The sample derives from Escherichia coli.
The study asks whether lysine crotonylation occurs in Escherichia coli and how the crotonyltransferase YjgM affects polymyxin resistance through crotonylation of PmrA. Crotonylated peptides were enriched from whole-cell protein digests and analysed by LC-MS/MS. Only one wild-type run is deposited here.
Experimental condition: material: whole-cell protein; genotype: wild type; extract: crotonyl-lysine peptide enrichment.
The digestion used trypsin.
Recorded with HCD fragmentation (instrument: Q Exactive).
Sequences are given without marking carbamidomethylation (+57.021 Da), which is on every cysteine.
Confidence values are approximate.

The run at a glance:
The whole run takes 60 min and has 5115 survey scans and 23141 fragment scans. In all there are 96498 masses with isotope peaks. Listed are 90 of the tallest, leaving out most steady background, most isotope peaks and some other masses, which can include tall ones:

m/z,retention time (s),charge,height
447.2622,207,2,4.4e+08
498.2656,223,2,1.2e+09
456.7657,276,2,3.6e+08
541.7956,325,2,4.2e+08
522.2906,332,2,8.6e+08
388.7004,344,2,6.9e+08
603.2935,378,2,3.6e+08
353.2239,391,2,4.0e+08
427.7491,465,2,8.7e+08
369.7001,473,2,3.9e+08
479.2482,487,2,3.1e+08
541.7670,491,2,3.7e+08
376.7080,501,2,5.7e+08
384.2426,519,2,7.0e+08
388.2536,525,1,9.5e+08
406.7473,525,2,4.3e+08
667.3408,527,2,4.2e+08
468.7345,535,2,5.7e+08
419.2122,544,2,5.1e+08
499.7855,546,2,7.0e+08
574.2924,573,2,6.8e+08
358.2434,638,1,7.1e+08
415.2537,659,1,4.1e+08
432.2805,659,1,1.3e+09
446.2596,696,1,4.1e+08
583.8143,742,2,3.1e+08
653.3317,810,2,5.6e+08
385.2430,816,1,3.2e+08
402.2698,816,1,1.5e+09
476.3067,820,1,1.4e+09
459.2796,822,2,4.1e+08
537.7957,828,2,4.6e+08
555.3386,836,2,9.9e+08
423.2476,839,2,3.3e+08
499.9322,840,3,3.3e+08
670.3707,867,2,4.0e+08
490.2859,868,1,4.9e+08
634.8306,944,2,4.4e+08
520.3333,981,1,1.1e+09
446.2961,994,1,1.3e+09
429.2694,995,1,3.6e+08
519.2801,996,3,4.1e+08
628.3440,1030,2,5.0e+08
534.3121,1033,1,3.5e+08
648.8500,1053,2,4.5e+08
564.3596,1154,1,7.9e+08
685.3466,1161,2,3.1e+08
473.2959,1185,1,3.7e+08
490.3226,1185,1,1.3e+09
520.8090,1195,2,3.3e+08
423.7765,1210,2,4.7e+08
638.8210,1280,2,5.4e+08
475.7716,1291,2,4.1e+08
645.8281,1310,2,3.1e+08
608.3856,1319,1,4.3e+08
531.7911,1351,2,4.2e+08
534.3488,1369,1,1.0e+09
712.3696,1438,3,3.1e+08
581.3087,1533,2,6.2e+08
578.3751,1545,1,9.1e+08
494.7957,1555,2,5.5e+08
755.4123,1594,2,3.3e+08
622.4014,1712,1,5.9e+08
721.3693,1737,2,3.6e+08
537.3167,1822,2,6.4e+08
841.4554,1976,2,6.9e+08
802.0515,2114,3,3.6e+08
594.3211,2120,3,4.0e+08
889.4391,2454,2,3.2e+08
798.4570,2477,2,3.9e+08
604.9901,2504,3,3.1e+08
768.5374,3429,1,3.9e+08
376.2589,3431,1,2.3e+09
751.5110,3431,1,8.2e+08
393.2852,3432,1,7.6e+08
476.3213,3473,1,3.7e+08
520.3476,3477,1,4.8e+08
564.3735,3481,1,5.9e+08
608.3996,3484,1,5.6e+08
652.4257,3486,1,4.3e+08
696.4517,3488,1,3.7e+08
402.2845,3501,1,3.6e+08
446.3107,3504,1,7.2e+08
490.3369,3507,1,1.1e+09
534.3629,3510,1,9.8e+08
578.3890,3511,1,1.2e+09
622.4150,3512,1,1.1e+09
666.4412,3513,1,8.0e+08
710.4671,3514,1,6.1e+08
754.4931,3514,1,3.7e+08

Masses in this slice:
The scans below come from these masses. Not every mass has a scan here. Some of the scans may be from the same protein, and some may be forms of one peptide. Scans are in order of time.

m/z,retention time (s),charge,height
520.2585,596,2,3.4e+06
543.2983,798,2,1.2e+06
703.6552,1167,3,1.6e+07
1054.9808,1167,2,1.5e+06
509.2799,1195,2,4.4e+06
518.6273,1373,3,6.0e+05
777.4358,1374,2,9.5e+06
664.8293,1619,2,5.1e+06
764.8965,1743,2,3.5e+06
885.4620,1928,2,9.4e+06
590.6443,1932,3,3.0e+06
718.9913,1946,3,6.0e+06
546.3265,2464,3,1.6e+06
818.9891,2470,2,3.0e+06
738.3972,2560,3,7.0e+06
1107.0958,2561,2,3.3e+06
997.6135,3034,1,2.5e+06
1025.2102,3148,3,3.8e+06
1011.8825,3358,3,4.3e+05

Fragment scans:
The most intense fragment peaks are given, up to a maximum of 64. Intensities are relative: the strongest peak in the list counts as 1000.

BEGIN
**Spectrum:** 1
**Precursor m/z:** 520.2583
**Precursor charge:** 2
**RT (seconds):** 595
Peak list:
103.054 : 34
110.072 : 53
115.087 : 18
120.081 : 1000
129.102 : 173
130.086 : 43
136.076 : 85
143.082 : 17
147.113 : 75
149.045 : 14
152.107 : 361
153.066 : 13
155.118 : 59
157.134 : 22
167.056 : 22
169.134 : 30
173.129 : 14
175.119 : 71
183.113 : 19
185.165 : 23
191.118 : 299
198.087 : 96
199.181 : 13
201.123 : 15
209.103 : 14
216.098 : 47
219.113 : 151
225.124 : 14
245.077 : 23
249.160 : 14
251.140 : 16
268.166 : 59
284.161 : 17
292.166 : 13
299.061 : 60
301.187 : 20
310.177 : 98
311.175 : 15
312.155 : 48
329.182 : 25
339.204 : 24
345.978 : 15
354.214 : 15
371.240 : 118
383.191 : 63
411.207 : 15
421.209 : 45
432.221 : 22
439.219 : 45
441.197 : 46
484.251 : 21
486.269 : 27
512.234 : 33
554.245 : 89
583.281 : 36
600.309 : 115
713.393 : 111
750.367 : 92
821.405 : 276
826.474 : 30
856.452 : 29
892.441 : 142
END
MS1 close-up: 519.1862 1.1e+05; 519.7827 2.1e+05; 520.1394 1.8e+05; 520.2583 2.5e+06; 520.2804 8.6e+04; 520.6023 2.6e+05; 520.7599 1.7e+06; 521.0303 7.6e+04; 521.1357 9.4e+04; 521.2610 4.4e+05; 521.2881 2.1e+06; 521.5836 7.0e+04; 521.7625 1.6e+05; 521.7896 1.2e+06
Leading candidate: FAAK[Crotonyl]DEYK (very likely, 90%)
Source protein: Glycine dehydrogenase (decarboxylating) (gcvP, P33195)
Explained peaks: {"y(1)": 147.113, "y(2)": 310.177, "y(3)": 439.219, "y(4)": 554.245, "y(5)": 750.367, "y(6)": 821.405, "y(6) 2+": 411.207, "y(7)": 892.441, "b(2)": 219.113, "b(4)": 486.269, "y(1)-H2O": 129.102, "y(1)-NH3": 130.086, "y(2)-H2O": 292.166, "y(3)-H2O": 421.209, "a(2)": 191.118, "AA-CO internal": 115.087, "AA internal": 143.082, "DE internal": 245.077, "AK[Crotonyl] internal": 268.166, "K[Crotonyl]D-CO internal": 284.161, "K[Crotonyl]D internal": 312.155, "AAK[Crotonyl] internal": 339.204, "AK[Crotonyl]D internal": 383.191, "K[Crotonyl]DE internal": 441.197, "AK[Crotonyl]DE internal": 512.234, "Imm-F": 120.081, "Imm-Y": 136.076}

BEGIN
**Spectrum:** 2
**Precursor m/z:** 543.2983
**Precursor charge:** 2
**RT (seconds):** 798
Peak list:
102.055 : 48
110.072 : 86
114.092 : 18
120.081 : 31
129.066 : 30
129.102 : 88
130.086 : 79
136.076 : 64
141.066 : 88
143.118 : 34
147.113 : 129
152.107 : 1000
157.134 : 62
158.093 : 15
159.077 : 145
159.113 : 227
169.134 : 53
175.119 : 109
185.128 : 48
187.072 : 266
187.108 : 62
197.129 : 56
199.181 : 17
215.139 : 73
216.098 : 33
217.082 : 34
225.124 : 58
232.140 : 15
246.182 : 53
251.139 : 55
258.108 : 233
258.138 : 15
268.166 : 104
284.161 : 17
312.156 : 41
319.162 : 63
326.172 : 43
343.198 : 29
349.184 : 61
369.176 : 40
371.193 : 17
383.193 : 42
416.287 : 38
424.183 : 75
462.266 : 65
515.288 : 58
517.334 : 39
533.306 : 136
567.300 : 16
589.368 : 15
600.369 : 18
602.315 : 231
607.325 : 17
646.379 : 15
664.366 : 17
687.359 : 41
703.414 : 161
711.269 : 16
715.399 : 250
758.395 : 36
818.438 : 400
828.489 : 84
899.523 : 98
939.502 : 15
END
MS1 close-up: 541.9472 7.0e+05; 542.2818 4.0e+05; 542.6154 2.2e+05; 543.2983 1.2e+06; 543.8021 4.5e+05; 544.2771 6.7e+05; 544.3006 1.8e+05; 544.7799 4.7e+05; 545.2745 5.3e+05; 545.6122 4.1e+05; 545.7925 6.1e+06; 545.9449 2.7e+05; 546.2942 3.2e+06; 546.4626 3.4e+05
Leading candidate: unidentified

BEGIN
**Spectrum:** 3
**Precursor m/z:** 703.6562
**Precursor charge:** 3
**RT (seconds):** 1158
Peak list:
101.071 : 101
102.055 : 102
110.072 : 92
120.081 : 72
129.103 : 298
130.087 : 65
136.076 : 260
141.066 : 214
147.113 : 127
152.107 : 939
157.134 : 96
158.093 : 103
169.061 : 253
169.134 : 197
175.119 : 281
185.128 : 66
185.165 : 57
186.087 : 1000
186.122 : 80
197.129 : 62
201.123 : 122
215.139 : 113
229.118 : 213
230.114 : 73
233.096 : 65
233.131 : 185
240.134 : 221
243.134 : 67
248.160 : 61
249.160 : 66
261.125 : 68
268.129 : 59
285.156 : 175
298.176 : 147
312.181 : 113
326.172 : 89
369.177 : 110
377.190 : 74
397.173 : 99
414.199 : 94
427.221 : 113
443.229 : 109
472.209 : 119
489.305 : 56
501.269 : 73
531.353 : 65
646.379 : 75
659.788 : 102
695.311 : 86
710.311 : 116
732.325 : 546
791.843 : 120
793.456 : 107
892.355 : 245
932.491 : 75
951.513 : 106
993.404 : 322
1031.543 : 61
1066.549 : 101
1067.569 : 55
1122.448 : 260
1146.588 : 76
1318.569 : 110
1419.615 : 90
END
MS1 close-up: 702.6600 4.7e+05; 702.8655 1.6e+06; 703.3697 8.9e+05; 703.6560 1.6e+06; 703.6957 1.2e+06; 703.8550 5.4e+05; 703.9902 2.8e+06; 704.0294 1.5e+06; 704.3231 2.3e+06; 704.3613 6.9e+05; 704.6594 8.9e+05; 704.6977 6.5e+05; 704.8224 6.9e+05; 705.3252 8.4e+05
Leading candidate: ANVEIYTK[Crotonyl]ETCPYCHR (near certain, 99%)
Source protein: Glutaredoxin 3 (grxC, P0AC64)
Explained peaks: {"y(1)": 175.119, "y(2)": 312.181, "y(3)": 472.209, "y(5)": 732.325, "y(6)": 892.355, "y(7)": 993.404, "y(8)": 1122.448, "y(9)": 1318.569, "y(9) 2+": 659.788, "y(10)": 1419.615, "y(10) 2+": 710.311, "y(11) 2+": 791.843, "b(2)": 186.087, "b(3)": 285.156, "b(4)": 414.199, "b(2)-NH3": 169.061, "b(3)-NH3": 268.129, "b(4)-NH3": 397.173, "a(2)": 158.093, "VE-CO internal": 201.123, "EI-CO internal": 215.139, "VE internal": 229.118, "EI internal": 243.134, "PY internal": 261.125, "TK[Crotonyl] internal": 298.176, "K[Crotonyl]E internal": 326.172, "TK[Crotonyl]E internal": 427.221, "Imm-E": 102.055, "Imm-H": 110.072, "Imm-Y": 136.076}

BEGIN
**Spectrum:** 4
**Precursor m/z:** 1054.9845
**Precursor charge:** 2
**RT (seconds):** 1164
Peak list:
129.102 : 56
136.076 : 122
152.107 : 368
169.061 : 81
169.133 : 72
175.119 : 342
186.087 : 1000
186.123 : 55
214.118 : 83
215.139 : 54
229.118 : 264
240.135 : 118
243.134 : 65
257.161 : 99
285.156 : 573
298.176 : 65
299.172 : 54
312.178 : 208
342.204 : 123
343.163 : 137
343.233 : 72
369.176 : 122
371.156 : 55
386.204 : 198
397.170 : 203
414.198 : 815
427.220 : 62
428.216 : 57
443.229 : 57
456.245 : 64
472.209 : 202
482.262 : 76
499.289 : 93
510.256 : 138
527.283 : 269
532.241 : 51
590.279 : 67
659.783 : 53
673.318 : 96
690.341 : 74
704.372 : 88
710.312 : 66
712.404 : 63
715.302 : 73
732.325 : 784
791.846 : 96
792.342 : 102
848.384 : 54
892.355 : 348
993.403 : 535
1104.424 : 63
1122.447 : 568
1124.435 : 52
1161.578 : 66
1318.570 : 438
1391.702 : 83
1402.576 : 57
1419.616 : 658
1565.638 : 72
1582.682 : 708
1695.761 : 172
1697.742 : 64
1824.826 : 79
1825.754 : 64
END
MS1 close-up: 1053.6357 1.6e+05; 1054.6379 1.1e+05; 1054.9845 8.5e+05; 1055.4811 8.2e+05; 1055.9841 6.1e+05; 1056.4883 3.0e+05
The same neutral mass as scan 3, in a different charge state and at about the same time. Recurring here: that scan's y(6), y(7), y(8), y(9), y(9) 2+, y(10), y(10) 2+ and y(11) 2+.
Leading candidate: ANVEIYTK[Crotonyl]ETCPYCHR (near certain, 99%)
Source protein: Glutaredoxin 3 (grxC, P0AC64)
Explained peaks: {"y(1)": 175.119, "y(2)": 312.178, "y(3)": 472.209, "y(5)": 732.325, "y(6)": 892.355, "y(7)": 993.403, "y(8)": 1122.447, "y(9)": 1318.570, "y(9) 2+": 659.783, "y(10)": 1419.616, "y(10) 2+": 710.312, "y(11)": 1582.682, "y(11) 2+": 791.846, "y(12)": 1695.761, "y(12) 2+": 848.384, "b(2)": 186.087, "b(3)": 285.156, "b(4)": 414.198, "b(5)": 527.283, "b(6)": 690.341, "y(5)-NH3": 715.302, "b(2)-NH3": 169.061, "b(4)-NH3": 397.170, "b(5)-NH3": 510.256, "b(6)-NH3": 673.318, "a(3)": 257.161, "a(4)": 386.204, "a(5)": 499.289, "NV-CO internal": 186.123, "NV internal": 214.118, "EI-CO internal": 215.139, "VE internal": 229.118, "EI internal": 243.134, "TK[Crotonyl] internal": 298.176, "VEI internal": 342.204, "NVE internal": 343.163, "TK[Crotonyl]E internal": 427.220, "NVEI internal": 456.245, "YTK[Crotonyl]E internal": 590.279, "Imm-Y": 136.076, "y(11) 2+ M+1": 792.342}

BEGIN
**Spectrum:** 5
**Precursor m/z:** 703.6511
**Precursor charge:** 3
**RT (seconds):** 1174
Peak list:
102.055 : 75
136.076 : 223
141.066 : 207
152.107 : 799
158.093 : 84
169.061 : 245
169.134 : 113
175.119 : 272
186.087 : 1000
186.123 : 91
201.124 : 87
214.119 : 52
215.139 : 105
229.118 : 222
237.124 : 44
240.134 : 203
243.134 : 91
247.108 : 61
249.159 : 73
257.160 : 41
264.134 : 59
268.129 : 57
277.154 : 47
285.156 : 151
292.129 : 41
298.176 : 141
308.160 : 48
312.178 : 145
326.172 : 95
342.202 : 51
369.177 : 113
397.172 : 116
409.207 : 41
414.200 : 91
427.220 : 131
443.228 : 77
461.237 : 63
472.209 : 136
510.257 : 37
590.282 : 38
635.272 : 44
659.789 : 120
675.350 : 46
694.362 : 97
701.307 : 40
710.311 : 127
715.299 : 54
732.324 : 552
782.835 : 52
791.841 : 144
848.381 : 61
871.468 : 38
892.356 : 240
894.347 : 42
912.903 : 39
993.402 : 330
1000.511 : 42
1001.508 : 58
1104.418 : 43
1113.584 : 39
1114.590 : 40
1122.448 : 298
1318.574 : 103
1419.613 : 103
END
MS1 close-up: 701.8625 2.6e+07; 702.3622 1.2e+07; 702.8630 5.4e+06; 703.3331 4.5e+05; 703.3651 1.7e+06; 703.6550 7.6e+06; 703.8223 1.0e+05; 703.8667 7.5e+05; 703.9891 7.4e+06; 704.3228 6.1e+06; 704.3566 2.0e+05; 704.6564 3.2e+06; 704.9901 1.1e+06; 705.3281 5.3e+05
The same precursor as scan 3 and at about the same time. Shared peaks include scan 3's y(6), y(7), y(8), y(9), y(9) 2+, y(10), y(10) 2+ and y(11) 2+.
Leading candidate: ANVEIYTK[Crotonyl]ETCPYCHR (very likely, 90%)
Source protein: Glutaredoxin 3 (grxC, P0AC64)
Explained peaks: {"y(1)": 175.119, "y(2)": 312.178, "y(3)": 472.209, "y(4)": 635.272, "y(5)": 732.324, "y(6)": 892.356, "y(7)": 993.402, "y(8)": 1122.448, "y(9)": 1318.574, "y(9) 2+": 659.789, "y(10)": 1419.613, "y(10) 2+": 710.311, "y(11) 2+": 791.841, "y(12) 2+": 848.381, "y(13) 2+": 912.903, "b(2)": 186.087, "b(3)": 285.156, "b(4)": 414.200, "y(5)-NH3": 715.299, "y(10)-H2O 2+": 701.307, "y(11)-H2O 2+": 782.835, "b(2)-NH3": 169.061, "b(3)-NH3": 268.129, "b(4)-NH3": 397.172, "b(5)-NH3": 510.257, "a(2)": 158.093, "a(3)": 257.160, "NV-CO internal": 186.123, "VE-CO internal": 201.124, "NV internal": 214.119, "EI-CO internal": 215.139, "VE internal": 229.118, "EI internal": 243.134, "IY-CO internal": 249.159, "IY internal": 277.154, "TK[Crotonyl] internal": 298.176, "K[Crotonyl]E-H2O internal": 308.160, "K[Crotonyl]E internal": 326.172, "VEI internal": 342.202, "TK[Crotonyl]E-H2O internal": 409.207, "TK[Crotonyl]E internal": 427.220, "YTK[Crotonyl]-H2O internal": 443.228, "YTK[Crotonyl] internal": 461.237, "YTK[Crotonyl]E internal": 590.282, "Imm-E": 102.055, "Imm-Y": 136.076}

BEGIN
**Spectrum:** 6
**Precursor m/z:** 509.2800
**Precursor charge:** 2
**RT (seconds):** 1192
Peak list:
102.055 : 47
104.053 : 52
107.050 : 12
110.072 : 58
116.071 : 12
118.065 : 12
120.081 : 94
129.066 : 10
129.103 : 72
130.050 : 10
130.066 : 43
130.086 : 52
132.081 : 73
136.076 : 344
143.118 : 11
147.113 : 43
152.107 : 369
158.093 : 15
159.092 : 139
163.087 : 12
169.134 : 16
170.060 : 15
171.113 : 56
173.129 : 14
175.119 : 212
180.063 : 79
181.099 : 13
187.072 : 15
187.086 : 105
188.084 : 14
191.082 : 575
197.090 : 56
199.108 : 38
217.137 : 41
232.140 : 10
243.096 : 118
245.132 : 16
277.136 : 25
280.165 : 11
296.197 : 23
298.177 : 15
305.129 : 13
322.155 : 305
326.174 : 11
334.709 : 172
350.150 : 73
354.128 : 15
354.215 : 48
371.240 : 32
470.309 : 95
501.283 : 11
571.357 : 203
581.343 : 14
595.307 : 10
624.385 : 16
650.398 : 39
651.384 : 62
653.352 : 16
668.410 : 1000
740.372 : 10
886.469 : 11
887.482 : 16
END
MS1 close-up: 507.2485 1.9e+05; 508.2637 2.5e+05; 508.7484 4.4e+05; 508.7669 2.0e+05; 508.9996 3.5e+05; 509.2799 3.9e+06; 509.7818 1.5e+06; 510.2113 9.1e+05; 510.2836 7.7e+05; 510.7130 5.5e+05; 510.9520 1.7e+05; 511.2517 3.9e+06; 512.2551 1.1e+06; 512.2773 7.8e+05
Leading candidate: YWPTVK[Crotonyl]R (near certain, 99%)
Source protein: Glycine dehydrogenase (decarboxylating) (gcvP, P33195)
Explained peaks: {"y(1)": 175.119, "y(2)": 371.240, "y(3)": 470.309, "y(4)": 571.357, "y(5)": 668.410, "y(5) 2+": 334.709, "b(2)": 350.150, "y(1)-NH3": 158.093, "y(2)-NH3": 354.215, "y(5)-H2O": 650.398, "y(5)-NH3": 651.384, "a(2)": 322.155, "PT-CO internal": 171.113, "PT-H2O internal": 181.099, "PT internal": 199.108, "PTV-H2O internal": 280.165, "VK[Crotonyl] internal": 296.197, "PTV internal": 298.177, "Imm-Y": 136.076, "Imm-W": 159.092}

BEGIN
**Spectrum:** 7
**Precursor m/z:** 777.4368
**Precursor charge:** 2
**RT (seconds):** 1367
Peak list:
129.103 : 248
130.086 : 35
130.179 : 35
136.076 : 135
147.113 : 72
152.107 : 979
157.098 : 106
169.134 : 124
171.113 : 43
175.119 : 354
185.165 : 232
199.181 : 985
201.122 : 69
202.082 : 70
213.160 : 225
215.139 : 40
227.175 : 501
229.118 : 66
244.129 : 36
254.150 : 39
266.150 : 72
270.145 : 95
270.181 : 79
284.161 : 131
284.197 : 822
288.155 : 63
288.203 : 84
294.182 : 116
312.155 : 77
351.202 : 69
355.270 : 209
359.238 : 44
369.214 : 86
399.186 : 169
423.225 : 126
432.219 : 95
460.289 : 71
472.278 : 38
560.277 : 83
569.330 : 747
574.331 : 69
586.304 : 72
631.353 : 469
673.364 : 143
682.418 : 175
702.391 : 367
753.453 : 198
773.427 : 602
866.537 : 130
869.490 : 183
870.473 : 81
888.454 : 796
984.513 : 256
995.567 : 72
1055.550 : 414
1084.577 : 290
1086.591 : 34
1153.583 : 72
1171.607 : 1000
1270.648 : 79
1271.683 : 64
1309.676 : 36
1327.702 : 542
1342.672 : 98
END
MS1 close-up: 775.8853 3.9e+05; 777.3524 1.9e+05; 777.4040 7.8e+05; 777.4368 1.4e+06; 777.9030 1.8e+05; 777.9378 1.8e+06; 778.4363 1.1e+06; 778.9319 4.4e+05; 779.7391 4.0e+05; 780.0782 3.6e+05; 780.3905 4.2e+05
Leading candidate: IIGVSK[Crotonyl]DAAGNTALR (near certain, 99%)
Source protein: Glycine dehydrogenase (decarboxylating) (gcvP, P33195)
Explained peaks: {"y(1)": 175.119, "y(2)": 288.203, "y(3)": 359.238, "y(4)": 460.289, "y(5)": 574.331, "y(6)": 631.353, "y(7)": 702.391, "y(8)": 773.427, "y(9)": 888.454, "y(10)": 1084.577, "y(11)": 1171.607, "y(11) 2+": 586.304, "y(13)": 1327.702, "b(2)": 227.175, "b(3)": 284.197, "y(13)-H2O": 1309.676, "a(2)": 199.181, "GV-CO internal": 129.103, "GV internal": 157.098, "IG internal": 171.113, "GVS internal": 244.129, "SK[Crotonyl]-H2O internal": 266.150, "IGV internal": 270.181, "SK[Crotonyl] internal": 284.161, "K[Crotonyl]D internal": 312.155, "SK[Crotonyl]D internal": 399.186}

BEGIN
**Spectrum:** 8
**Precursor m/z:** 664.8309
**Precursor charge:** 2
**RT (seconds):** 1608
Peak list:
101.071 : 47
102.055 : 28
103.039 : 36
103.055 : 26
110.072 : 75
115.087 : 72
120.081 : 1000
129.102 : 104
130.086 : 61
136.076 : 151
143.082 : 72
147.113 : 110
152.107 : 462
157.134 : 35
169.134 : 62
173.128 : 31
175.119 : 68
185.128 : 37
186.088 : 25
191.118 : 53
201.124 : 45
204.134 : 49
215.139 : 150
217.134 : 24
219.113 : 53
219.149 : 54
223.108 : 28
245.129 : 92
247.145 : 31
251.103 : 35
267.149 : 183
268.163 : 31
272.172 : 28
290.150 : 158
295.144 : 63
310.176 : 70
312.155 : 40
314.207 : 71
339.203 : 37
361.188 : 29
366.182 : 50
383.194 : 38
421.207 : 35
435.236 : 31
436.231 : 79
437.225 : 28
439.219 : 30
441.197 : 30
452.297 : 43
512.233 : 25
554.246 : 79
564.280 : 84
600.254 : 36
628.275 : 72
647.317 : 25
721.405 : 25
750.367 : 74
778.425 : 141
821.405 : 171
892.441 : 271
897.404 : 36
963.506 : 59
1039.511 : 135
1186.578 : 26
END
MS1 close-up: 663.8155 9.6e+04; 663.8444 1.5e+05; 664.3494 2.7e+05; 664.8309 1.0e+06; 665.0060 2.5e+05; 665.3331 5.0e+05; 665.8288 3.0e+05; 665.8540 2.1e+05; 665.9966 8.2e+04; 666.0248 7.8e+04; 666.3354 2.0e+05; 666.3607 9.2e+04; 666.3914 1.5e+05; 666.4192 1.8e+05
Against scan 1, the neutral mass is about 289.15 Da heavier. Shared peaks include scan 1's y(1), y(2), y(3), y(4), y(5), y(6) and y(7).
Leading candidate: AAFFAAK[Crotonyl]DEYK (very likely, 90%)
Source protein: Glycine dehydrogenase (decarboxylating) (gcvP, P33195)
Explained peaks: {"y(1)": 147.113, "y(2)": 310.176, "y(3)": 439.219, "y(4)": 554.246, "y(5)": 750.367, "y(6)": 821.405, "y(7)": 892.441, "y(8)": 1039.511, "y(9)": 1186.578, "b(2)": 143.082, "b(3)": 290.150, "y(1)-H2O": 129.102, "y(1)-NH3": 130.086, "y(3)-H2O": 421.207, "a(2)": 115.087, "AF-CO internal": 191.118, "AF internal": 219.113, "FF-CO internal": 267.149, "AK[Crotonyl] internal": 268.163, "FF internal": 295.144, "K[Crotonyl]D internal": 312.155, "AAK[Crotonyl] internal": 339.203, "AFF internal": 366.182, "AK[Crotonyl]D internal": 383.194, "K[Crotonyl]DE internal": 441.197, "AK[Crotonyl]DE internal": 512.233, "Imm-E": 102.055, "Imm-F": 120.081, "Imm-Y": 136.076}

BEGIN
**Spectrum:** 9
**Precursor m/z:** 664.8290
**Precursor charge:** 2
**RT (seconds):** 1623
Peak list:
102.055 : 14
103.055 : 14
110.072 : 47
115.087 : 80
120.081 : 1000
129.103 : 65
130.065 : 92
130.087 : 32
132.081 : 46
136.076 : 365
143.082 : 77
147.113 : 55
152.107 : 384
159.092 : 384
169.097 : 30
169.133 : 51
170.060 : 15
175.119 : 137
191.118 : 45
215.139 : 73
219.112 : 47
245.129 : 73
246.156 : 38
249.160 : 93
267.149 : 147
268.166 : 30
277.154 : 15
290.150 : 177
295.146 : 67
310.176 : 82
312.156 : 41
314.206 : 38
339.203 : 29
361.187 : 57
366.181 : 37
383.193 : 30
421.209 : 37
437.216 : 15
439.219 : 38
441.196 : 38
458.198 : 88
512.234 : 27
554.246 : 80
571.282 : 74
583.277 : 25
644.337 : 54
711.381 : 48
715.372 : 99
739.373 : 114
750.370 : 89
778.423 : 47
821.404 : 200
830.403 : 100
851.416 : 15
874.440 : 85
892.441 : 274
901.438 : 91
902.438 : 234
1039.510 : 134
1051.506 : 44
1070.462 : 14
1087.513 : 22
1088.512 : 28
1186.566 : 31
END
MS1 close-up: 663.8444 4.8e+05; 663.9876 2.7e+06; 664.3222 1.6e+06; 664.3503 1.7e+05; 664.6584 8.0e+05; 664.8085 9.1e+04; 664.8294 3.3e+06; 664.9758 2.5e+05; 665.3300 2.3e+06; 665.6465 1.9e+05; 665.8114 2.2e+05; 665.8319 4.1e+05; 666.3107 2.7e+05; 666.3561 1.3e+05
The same precursor as scan 8 and at about the same time. The peaks in common include scan 8's y(1), y(2), y(3), y(4), y(5), y(6), y(7) and y(8).
Leading candidate: AAFFAAK[Crotonyl]DEYK (very likely, 90%)
Source protein: Glycine dehydrogenase (decarboxylating) (gcvP, P33195)
Explained peaks: {"y(1)": 147.113, "y(2)": 310.176, "y(3)": 439.219, "y(4)": 554.246, "y(5)": 750.370, "y(6)": 821.404, "y(7)": 892.441, "y(8)": 1039.510, "b(2)": 143.082, "b(3)": 290.150, "b(4)": 437.216, "y(1)-H2O": 129.103, "y(1)-NH3": 130.087, "y(3)-H2O": 421.209, "a(2)": 115.087, "AF-CO internal": 191.118, "AF internal": 219.112, "FF-CO internal": 267.149, "AK[Crotonyl] internal": 268.166, "FF internal": 295.146, "K[Crotonyl]D internal": 312.156, "AAK[Crotonyl] internal": 339.203, "AFF internal": 366.181, "AK[Crotonyl]D internal": 383.193, "K[Crotonyl]DE internal": 441.196, "AK[Crotonyl]DE internal": 512.234, "Imm-E": 102.055, "Imm-F": 120.081, "Imm-Y": 136.076}

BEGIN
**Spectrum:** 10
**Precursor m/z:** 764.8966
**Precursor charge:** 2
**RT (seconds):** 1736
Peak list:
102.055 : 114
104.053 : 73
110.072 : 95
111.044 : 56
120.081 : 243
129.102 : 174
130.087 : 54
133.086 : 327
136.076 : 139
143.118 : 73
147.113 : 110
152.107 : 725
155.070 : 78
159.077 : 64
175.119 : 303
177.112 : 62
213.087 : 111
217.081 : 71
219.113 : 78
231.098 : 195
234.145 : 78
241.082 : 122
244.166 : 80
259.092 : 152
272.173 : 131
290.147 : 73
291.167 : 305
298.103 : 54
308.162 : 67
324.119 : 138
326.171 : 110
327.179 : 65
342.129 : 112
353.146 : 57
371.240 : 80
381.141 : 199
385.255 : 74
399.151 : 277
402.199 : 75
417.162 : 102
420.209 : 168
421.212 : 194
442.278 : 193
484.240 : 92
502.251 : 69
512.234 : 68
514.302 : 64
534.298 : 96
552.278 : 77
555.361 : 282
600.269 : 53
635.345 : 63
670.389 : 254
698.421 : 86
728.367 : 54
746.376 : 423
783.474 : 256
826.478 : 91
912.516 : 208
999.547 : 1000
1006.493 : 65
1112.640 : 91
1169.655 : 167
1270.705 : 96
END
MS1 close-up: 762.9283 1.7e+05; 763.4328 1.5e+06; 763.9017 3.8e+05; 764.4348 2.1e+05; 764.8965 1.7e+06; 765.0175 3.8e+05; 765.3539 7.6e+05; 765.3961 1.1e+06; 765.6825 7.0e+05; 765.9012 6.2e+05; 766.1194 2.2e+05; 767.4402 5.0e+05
Leading candidate: EETGISELDIAK[Crotonyl]R (near certain, 99%)
Source protein: Glycine dehydrogenase (decarboxylating) (gcvP, P33195)
Explained peaks: {"y(1)": 175.119, "y(2)": 371.240, "y(3)": 442.278, "y(4)": 555.361, "y(5)": 670.389, "y(6)": 783.474, "y(7)": 912.516, "y(8)": 999.547, "y(9)": 1112.640, "y(10)": 1169.655, "y(11)": 1270.705, "b(2)": 259.092, "b(4)": 417.162, "b(2)-H2O": 241.082, "b(3)-H2O": 342.129, "b(4)-H2O": 399.151, "b(5)-H2O": 512.234, "a(1)": 102.055, "a(2)": 231.098, "TG internal": 159.077, "SE internal": 217.081}

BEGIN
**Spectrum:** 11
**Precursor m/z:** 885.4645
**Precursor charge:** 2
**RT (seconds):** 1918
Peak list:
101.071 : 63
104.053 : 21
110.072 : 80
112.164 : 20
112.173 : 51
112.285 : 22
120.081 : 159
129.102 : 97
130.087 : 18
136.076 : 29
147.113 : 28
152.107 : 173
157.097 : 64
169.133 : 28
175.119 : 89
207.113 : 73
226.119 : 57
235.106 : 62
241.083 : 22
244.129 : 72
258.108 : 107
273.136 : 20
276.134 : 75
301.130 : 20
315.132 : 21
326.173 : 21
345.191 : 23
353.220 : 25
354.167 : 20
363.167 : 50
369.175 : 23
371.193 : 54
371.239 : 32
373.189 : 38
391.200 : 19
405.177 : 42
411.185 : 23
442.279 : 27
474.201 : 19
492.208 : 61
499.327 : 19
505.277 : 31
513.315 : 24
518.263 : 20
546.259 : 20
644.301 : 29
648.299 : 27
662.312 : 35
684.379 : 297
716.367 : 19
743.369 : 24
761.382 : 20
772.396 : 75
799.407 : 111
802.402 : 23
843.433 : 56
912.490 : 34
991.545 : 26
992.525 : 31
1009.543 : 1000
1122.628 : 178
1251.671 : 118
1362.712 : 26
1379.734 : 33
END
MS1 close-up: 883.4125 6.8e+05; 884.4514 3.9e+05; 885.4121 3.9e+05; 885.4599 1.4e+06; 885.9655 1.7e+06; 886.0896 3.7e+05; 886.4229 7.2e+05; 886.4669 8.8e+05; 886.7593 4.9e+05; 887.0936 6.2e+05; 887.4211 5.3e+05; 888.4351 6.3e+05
Leading candidate: GVSFQELPIDGNAAK[Crotonyl]R (near certain, 99%)
Source protein: Glutaredoxin 3 (grxC, P0AC64)
Explained peaks: {"y(1)": 175.119, "y(2)": 371.239, "y(3)": 442.279, "y(4)": 513.315, "y(6)": 684.379, "y(7)": 799.407, "y(8)": 912.490, "y(9)": 1009.543, "y(9) 2+": 505.277, "y(10)": 1122.628, "y(11)": 1251.671, "y(12)": 1379.734, "b(2)": 157.097, "b(3)": 244.129, "b(4)": 391.200, "b(6)": 648.299, "b(7)": 761.382, "y(9)-NH3": 992.525, "y(12)-NH3": 1362.712, "b(3)-H2O": 226.119, "b(4)-H2O": 373.189, "b(7)-H2O": 743.369, "a(2)": 129.102, "SF-CO internal": 207.113, "SF internal": 235.106, "QE internal": 258.108, "FQ internal": 276.134, "PID internal": 326.173, "SFQ internal": 363.167, "QEL internal": 371.193, "FQE internal": 405.177, "SFQE internal": 492.208, "FQEL internal": 518.263, "Imm-Q": 101.071, "Imm-F": 120.081}

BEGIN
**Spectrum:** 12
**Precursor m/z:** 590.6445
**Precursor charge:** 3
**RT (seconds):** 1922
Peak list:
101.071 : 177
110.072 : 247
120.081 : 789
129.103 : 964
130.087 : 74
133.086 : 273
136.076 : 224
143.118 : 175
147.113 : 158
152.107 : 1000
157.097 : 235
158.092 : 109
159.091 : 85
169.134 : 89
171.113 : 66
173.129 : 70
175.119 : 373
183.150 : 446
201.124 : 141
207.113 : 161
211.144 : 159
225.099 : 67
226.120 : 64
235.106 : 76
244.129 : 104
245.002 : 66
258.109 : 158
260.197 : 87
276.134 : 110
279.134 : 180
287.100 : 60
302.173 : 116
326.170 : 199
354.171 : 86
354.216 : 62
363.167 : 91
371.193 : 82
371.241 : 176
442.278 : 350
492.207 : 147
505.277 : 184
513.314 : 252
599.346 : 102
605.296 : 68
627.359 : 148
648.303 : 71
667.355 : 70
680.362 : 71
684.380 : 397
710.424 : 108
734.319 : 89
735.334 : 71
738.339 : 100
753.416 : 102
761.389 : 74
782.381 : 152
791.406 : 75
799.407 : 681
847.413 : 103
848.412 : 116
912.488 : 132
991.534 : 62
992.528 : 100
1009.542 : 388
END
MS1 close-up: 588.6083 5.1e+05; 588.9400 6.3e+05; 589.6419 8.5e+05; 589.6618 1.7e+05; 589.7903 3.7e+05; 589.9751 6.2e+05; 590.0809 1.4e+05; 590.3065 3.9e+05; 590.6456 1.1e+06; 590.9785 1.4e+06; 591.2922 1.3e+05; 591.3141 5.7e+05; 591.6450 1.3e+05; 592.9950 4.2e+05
The same neutral mass as scan 11, at another charge and at about the same time. Recurring here: scan 11's y(2), y(3), y(4), y(6), y(7), y(8), y(9) and y(9) 2+.
Leading candidate: GVSFQELPIDGNAAK[Crotonyl]R (near certain, 99%)
Source protein: Glutaredoxin 3 (grxC, P0AC64)
Explained peaks: {"y(1)": 175.119, "y(2)": 371.241, "y(3)": 442.278, "y(4)": 513.314, "y(5)": 627.359, "y(6)": 684.380, "y(7)": 799.407, "y(8)": 912.488, "y(9)": 1009.542, "y(9) 2+": 505.277, "b(2)": 157.097, "b(3)": 244.129, "b(6)": 648.303, "b(7)": 761.389, "y(1)-NH3": 158.092, "y(2)-NH3": 354.216, "y(6)-NH3": 667.355, "y(7)-NH3": 782.381, "y(9)-H2O": 991.534, "b(3)-H2O": 226.120, "a(2)": 129.103, "LP-CO internal": 183.150, "LP internal": 211.144, "QE internal": 258.109, "FQ internal": 276.134, "DGN internal": 287.100, "PID internal": 326.170, "SFQ internal": 363.167, "QEL internal": 371.193, "SFQE internal": 492.207, "Imm-Q": 101.071, "Imm-F": 120.081}

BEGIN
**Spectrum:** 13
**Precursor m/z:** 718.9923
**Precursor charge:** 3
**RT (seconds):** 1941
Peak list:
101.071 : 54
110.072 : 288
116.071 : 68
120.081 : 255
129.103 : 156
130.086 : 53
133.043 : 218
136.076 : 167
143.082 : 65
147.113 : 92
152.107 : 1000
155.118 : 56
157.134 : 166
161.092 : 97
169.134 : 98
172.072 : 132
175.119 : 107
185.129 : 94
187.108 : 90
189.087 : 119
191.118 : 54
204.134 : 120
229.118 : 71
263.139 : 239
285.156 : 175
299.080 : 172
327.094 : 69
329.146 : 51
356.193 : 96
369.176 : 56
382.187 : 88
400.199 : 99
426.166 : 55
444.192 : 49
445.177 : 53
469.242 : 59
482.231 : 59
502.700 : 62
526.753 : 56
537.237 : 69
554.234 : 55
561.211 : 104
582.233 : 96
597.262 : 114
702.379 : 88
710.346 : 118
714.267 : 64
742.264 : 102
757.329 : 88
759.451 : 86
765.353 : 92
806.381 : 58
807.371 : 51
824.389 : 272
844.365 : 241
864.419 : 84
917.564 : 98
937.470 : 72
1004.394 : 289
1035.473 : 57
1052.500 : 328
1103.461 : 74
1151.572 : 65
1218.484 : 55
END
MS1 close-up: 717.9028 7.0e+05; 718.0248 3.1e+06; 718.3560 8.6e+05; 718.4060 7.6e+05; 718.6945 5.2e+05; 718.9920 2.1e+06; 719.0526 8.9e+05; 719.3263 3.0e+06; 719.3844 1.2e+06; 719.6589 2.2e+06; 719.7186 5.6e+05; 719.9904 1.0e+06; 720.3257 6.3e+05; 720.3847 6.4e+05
Leading candidate: no confident match

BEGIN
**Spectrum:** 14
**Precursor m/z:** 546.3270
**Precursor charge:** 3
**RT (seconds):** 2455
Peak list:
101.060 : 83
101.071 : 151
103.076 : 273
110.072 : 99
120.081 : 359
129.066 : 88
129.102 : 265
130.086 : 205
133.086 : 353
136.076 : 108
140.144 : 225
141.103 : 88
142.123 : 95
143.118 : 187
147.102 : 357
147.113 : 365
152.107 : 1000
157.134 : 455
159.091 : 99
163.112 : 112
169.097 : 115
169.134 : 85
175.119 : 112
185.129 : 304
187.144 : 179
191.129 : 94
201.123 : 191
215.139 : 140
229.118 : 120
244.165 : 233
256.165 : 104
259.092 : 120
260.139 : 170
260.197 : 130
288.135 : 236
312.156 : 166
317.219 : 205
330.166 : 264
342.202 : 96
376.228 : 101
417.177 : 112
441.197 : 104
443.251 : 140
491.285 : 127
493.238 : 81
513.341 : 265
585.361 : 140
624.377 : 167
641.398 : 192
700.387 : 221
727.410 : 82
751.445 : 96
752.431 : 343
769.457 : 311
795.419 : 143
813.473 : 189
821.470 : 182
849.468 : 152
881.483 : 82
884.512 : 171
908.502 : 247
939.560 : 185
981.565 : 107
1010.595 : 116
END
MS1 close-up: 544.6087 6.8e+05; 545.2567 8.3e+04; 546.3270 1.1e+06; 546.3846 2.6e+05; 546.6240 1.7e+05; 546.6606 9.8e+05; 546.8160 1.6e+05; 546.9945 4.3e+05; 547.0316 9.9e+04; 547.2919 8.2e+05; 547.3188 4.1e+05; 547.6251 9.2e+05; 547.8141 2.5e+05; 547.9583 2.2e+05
Leading candidate: LTDILAAGLQQK[Crotonyl]GLK (near certain, 99%)
Source protein: Glycine dehydrogenase (decarboxylating) (gcvP, P33195)
Explained peaks: {"y(1)": 147.113, "y(2)": 260.197, "y(3)": 317.219, "y(4)": 513.341, "y(5)": 641.398, "y(6)": 769.457, "y(8)": 939.560, "y(9)": 1010.595, "b(2)": 215.139, "b(3)": 330.166, "b(4)": 443.251, "y(1)-H2O": 129.102, "y(1)-NH3": 130.086, "y(5)-NH3": 624.377, "y(6)-NH3": 752.431, "b(3)-H2O": 312.156, "a(2)": 187.144, "LAA internal": 256.165, "DIL internal": 342.202, "Imm-Q": 101.071}

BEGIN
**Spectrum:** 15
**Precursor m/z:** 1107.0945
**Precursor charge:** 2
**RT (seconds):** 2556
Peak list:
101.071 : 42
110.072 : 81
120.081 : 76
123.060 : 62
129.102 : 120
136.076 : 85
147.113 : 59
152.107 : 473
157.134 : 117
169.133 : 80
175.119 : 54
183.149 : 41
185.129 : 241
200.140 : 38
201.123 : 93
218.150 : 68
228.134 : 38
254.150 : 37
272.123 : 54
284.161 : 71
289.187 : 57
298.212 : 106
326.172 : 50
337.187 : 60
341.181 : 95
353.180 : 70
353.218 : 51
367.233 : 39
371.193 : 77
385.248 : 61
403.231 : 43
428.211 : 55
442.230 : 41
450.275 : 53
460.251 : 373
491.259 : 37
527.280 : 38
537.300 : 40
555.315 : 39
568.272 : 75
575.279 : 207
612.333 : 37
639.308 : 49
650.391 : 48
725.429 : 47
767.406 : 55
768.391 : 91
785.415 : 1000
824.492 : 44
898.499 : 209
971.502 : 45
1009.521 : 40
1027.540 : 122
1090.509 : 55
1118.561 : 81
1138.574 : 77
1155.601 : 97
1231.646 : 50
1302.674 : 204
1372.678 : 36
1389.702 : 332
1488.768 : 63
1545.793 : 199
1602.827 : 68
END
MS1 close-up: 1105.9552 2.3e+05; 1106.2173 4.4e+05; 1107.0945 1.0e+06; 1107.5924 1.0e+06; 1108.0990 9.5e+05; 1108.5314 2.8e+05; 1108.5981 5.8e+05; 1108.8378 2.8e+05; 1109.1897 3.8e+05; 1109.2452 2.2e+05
Leading candidate: ALLSSK[Crotonyl]GVSFQELPIDGNAAK (near certain, 99%)
Source protein: Glutaredoxin 3 (grxC, P0AC64)
Explained peaks: {"y(1)": 147.113, "y(2)": 218.150, "y(3)": 289.187, "y(4)": 403.231, "y(5)": 460.251, "y(6)": 575.279, "y(8)": 785.415, "y(9)": 898.499, "y(10)": 1027.540, "y(11)": 1155.601, "y(12)": 1302.674, "y(13)": 1389.702, "y(14)": 1488.768, "y(15)": 1545.793, "b(2)": 185.129, "b(3)": 298.212, "b(4)": 385.248, "b(8)": 824.492, "y(1)-H2O": 129.102, "y(2)-H2O": 200.140, "y(2)-NH3": 201.123, "y(8)-H2O": 767.406, "y(8)-NH3": 768.391, "y(11)-NH3": 1138.574, "y(13)-NH3": 1372.678, "b(4)-H2O": 367.233, "b(6)-H2O": 650.391, "a(2)": 157.134, "K[Crotonyl]G internal": 254.150, "SK[Crotonyl] internal": 284.161, "PID internal": 326.172, "SK[Crotonyl]G internal": 341.181, "SSK[Crotonyl]-H2O internal": 353.180, "K[Crotonyl]GV internal": 353.218, "SSK[Crotonyl] internal": 371.193, "SSK[Crotonyl]G internal": 428.211, "PIDGNA internal": 568.272, "Imm-Q": 101.071, "Imm-F": 120.081}

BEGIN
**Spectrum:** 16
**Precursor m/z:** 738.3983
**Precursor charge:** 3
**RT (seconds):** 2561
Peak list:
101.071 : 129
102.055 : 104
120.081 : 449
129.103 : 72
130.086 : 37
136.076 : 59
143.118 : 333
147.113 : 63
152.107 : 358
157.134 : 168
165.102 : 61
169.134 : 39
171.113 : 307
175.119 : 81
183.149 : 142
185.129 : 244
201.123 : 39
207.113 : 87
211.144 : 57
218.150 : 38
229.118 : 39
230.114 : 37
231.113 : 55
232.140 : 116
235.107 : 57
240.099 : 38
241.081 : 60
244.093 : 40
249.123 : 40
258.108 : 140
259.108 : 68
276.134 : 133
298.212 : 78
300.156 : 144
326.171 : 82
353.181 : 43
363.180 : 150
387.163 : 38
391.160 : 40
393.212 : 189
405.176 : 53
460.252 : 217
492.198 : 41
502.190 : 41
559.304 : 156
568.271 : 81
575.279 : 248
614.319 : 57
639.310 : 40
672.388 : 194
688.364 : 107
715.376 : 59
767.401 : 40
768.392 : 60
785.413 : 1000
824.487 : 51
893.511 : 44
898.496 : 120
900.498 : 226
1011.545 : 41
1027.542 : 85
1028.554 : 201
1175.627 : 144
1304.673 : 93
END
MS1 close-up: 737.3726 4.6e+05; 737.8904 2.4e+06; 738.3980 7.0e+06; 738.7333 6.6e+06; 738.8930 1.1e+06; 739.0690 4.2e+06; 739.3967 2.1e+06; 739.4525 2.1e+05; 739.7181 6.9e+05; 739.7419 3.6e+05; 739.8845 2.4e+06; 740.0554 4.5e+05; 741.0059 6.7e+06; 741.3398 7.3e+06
Same neutral mass as scan 15, in a different charge state and at about the same time. Recurring here: that scan's b(8), y(1), y(2), y(5), y(6), y(8), y(9) and y(10).
Leading candidate: ALLSSK[Crotonyl]GVSFQELPIDGNAAK (near certain, 99%)
Source protein: Glutaredoxin 3 (grxC, P0AC64)
Explained peaks: {"y(1)": 147.113, "y(2)": 218.150, "y(5)": 460.252, "y(6)": 575.279, "y(7)": 688.364, "y(8)": 785.413, "y(8) 2+": 393.212, "y(9)": 898.496, "y(10)": 1027.542, "b(2)": 185.129, "b(3)": 298.212, "b(8)": 824.487, "y(1)-H2O": 129.103, "y(1)-NH3": 130.086, "y(2)-NH3": 201.123, "y(8)-H2O": 767.401, "y(8)-NH3": 768.392, "b(9)-H2O": 893.511, "a(2)": 157.134, "LP-CO internal": 183.149, "SF-CO internal": 207.113, "LP internal": 211.144, "ID internal": 229.118, "QE-CO internal": 230.114, "SF internal": 235.107, "QE-H2O internal": 240.099, "QE internal": 258.108, "FQ internal": 276.134, "PID internal": 326.171, "FQE-H2O internal": 387.163, "FQE internal": 405.176, "PIDGNA internal": 568.271, "Imm-Q": 101.071, "Imm-E": 102.055, "Imm-F": 120.081}

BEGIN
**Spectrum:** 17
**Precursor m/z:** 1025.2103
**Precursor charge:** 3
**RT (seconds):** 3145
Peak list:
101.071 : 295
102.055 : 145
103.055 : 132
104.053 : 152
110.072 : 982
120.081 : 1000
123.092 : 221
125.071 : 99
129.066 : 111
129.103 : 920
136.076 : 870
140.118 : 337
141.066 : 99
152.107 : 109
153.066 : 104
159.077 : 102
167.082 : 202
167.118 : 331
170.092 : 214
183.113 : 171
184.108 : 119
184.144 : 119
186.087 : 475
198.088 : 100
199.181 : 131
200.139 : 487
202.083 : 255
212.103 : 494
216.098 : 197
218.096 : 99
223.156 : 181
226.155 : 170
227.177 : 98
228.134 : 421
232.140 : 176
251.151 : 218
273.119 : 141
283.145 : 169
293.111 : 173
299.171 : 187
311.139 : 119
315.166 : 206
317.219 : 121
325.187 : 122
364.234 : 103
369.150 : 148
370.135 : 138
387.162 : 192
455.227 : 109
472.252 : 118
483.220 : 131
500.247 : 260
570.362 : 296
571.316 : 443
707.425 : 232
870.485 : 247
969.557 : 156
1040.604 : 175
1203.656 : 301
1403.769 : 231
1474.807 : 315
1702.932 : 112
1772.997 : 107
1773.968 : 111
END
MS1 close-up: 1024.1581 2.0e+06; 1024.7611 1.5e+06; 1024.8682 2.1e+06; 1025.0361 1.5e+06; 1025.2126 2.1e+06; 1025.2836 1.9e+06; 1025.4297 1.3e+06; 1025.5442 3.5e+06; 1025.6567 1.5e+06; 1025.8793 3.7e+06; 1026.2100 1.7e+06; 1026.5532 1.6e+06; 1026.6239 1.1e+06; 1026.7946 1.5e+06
Leading candidate: ANSNICTSQVLLANIASLYAVYHGPVGLK (near certain, 99%)
Source protein: Glycine dehydrogenase (decarboxylating) (gcvP, P33195)
Explained peaks: {"y(3)": 317.219, "y(6)": 570.362, "y(7)": 707.425, "y(8)": 870.485, "y(9)": 969.557, "y(11)": 1203.656, "y(13)": 1403.769, "y(14)": 1474.807, "b(2)": 186.087, "b(3)": 273.119, "b(4)": 387.162, "b(5)": 500.247, "y(1)-H2O": 129.103, "b(4)-H2O": 369.150, "b(4)-NH3": 370.135, "b(5)-NH3": 483.220, "a(5)": 472.252, "LAN internal": 299.171, "SNI internal": 315.166, "Imm-Q": 101.071, "Imm-H": 110.072, "Imm-Y": 136.076}

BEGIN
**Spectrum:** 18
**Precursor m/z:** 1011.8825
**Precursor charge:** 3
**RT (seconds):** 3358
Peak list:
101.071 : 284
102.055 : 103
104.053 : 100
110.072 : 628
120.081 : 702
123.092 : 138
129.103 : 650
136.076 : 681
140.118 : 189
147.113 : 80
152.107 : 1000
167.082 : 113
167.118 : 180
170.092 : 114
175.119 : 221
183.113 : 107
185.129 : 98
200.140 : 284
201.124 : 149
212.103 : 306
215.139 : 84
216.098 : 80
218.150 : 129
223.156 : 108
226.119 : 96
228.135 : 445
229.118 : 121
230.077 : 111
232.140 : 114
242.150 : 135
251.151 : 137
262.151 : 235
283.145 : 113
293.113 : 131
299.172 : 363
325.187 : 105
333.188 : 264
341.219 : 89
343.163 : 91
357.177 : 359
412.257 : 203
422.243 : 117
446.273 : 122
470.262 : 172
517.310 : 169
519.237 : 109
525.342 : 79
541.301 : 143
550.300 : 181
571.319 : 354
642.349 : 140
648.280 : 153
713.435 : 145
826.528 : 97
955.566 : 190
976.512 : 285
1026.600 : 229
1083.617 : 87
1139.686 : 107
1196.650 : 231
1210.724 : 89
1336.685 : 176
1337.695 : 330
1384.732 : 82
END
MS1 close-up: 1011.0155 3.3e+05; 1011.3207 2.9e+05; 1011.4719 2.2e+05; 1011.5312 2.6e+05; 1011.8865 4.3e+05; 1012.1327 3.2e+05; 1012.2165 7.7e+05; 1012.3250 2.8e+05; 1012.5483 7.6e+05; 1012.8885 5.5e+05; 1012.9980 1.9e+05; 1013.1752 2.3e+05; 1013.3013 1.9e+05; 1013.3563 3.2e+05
Leading candidate: DIQLATPPQVGAPATEYAALAELK[Crotonyl]AIASR (near certain, 99%)
Source protein: Glycine dehydrogenase (decarboxylating) (gcvP, P33195)
Explained peaks: {"y(1)": 175.119, "y(2)": 262.151, "y(3)": 333.188, "y(4)": 446.273, "y(5)": 517.310, "y(6)": 713.435, "y(7)": 826.528, "y(8)": 955.566, "y(9)": 1026.600, "y(10)": 1139.686, "y(11)": 1210.724, "y(23) 2+": 1196.650, "b(2)": 229.118, "b(3)": 357.177, "b(4)": 470.262, "b(5)": 541.301, "b(6)": 642.349, "a(2)": 201.124, "GAP internal": 226.119, "VGA internal": 228.135, "PQV internal": 325.187, "PPQV internal": 422.243, "PPQVGA internal": 550.300, "Imm-Q": 101.071, "Imm-E": 102.055, "Imm-Y": 136.076}

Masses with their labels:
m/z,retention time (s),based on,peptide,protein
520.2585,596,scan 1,FAAK[Crotonyl]DEYK,gcvP
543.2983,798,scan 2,no label,-
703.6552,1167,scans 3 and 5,ANVEIYTK[Crotonyl]ETCPYCHR,grxC
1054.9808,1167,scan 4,ANVEIYTK[Crotonyl]ETCPYCHR,grxC
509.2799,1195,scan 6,YWPTVK[Crotonyl]R,gcvP
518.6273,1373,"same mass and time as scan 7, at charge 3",IIGVSK[Crotonyl]DAAGNTALR,gcvP
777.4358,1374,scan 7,IIGVSK[Crotonyl]DAAGNTALR,gcvP
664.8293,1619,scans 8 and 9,AAFFAAK[Crotonyl]DEYK,gcvP
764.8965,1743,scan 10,EETGISELDIAK[Crotonyl]R,gcvP
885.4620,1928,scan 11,GVSFQELPIDGNAAK[Crotonyl]R,grxC
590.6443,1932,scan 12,GVSFQELPIDGNAAK[Crotonyl]R,grxC
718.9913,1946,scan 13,no label,-
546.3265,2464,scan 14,LTDILAAGLQQK[Crotonyl]GLK,gcvP
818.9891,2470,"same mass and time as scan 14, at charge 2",LTDILAAGLQQK[Crotonyl]GLK,gcvP
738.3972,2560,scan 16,ALLSSK[Crotonyl]GVSFQELPIDGNAAK,grxC
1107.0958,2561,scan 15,ALLSSK[Crotonyl]GVSFQELPIDGNAAK,grxC
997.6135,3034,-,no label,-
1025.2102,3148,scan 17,ANSNICTSQVLLANIASLYAVYHGPVGLK,gcvP
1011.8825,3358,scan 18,DIQLATPPQVGAPATEYAALAELK[Crotonyl]AIASR,gcvP

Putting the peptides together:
- Scans 1, 6, 7, 8, 9, 10, 14, 17 and 18: 8 peptides of Glycine dehydrogenase (decarboxylating) (gcvP, P33195). These scans cover residues 49-77, 284-294, 301-315, 330-358, 367-381, 824-836 and 930-936 of its 957 residues.
- Scans 3, 4, 5, 11, 12, 15 and 16: 3 peptides of Glutaredoxin 3 (grxC, P0AC64). These scans cover residues 2-17 and 20-41 of its 83 residues.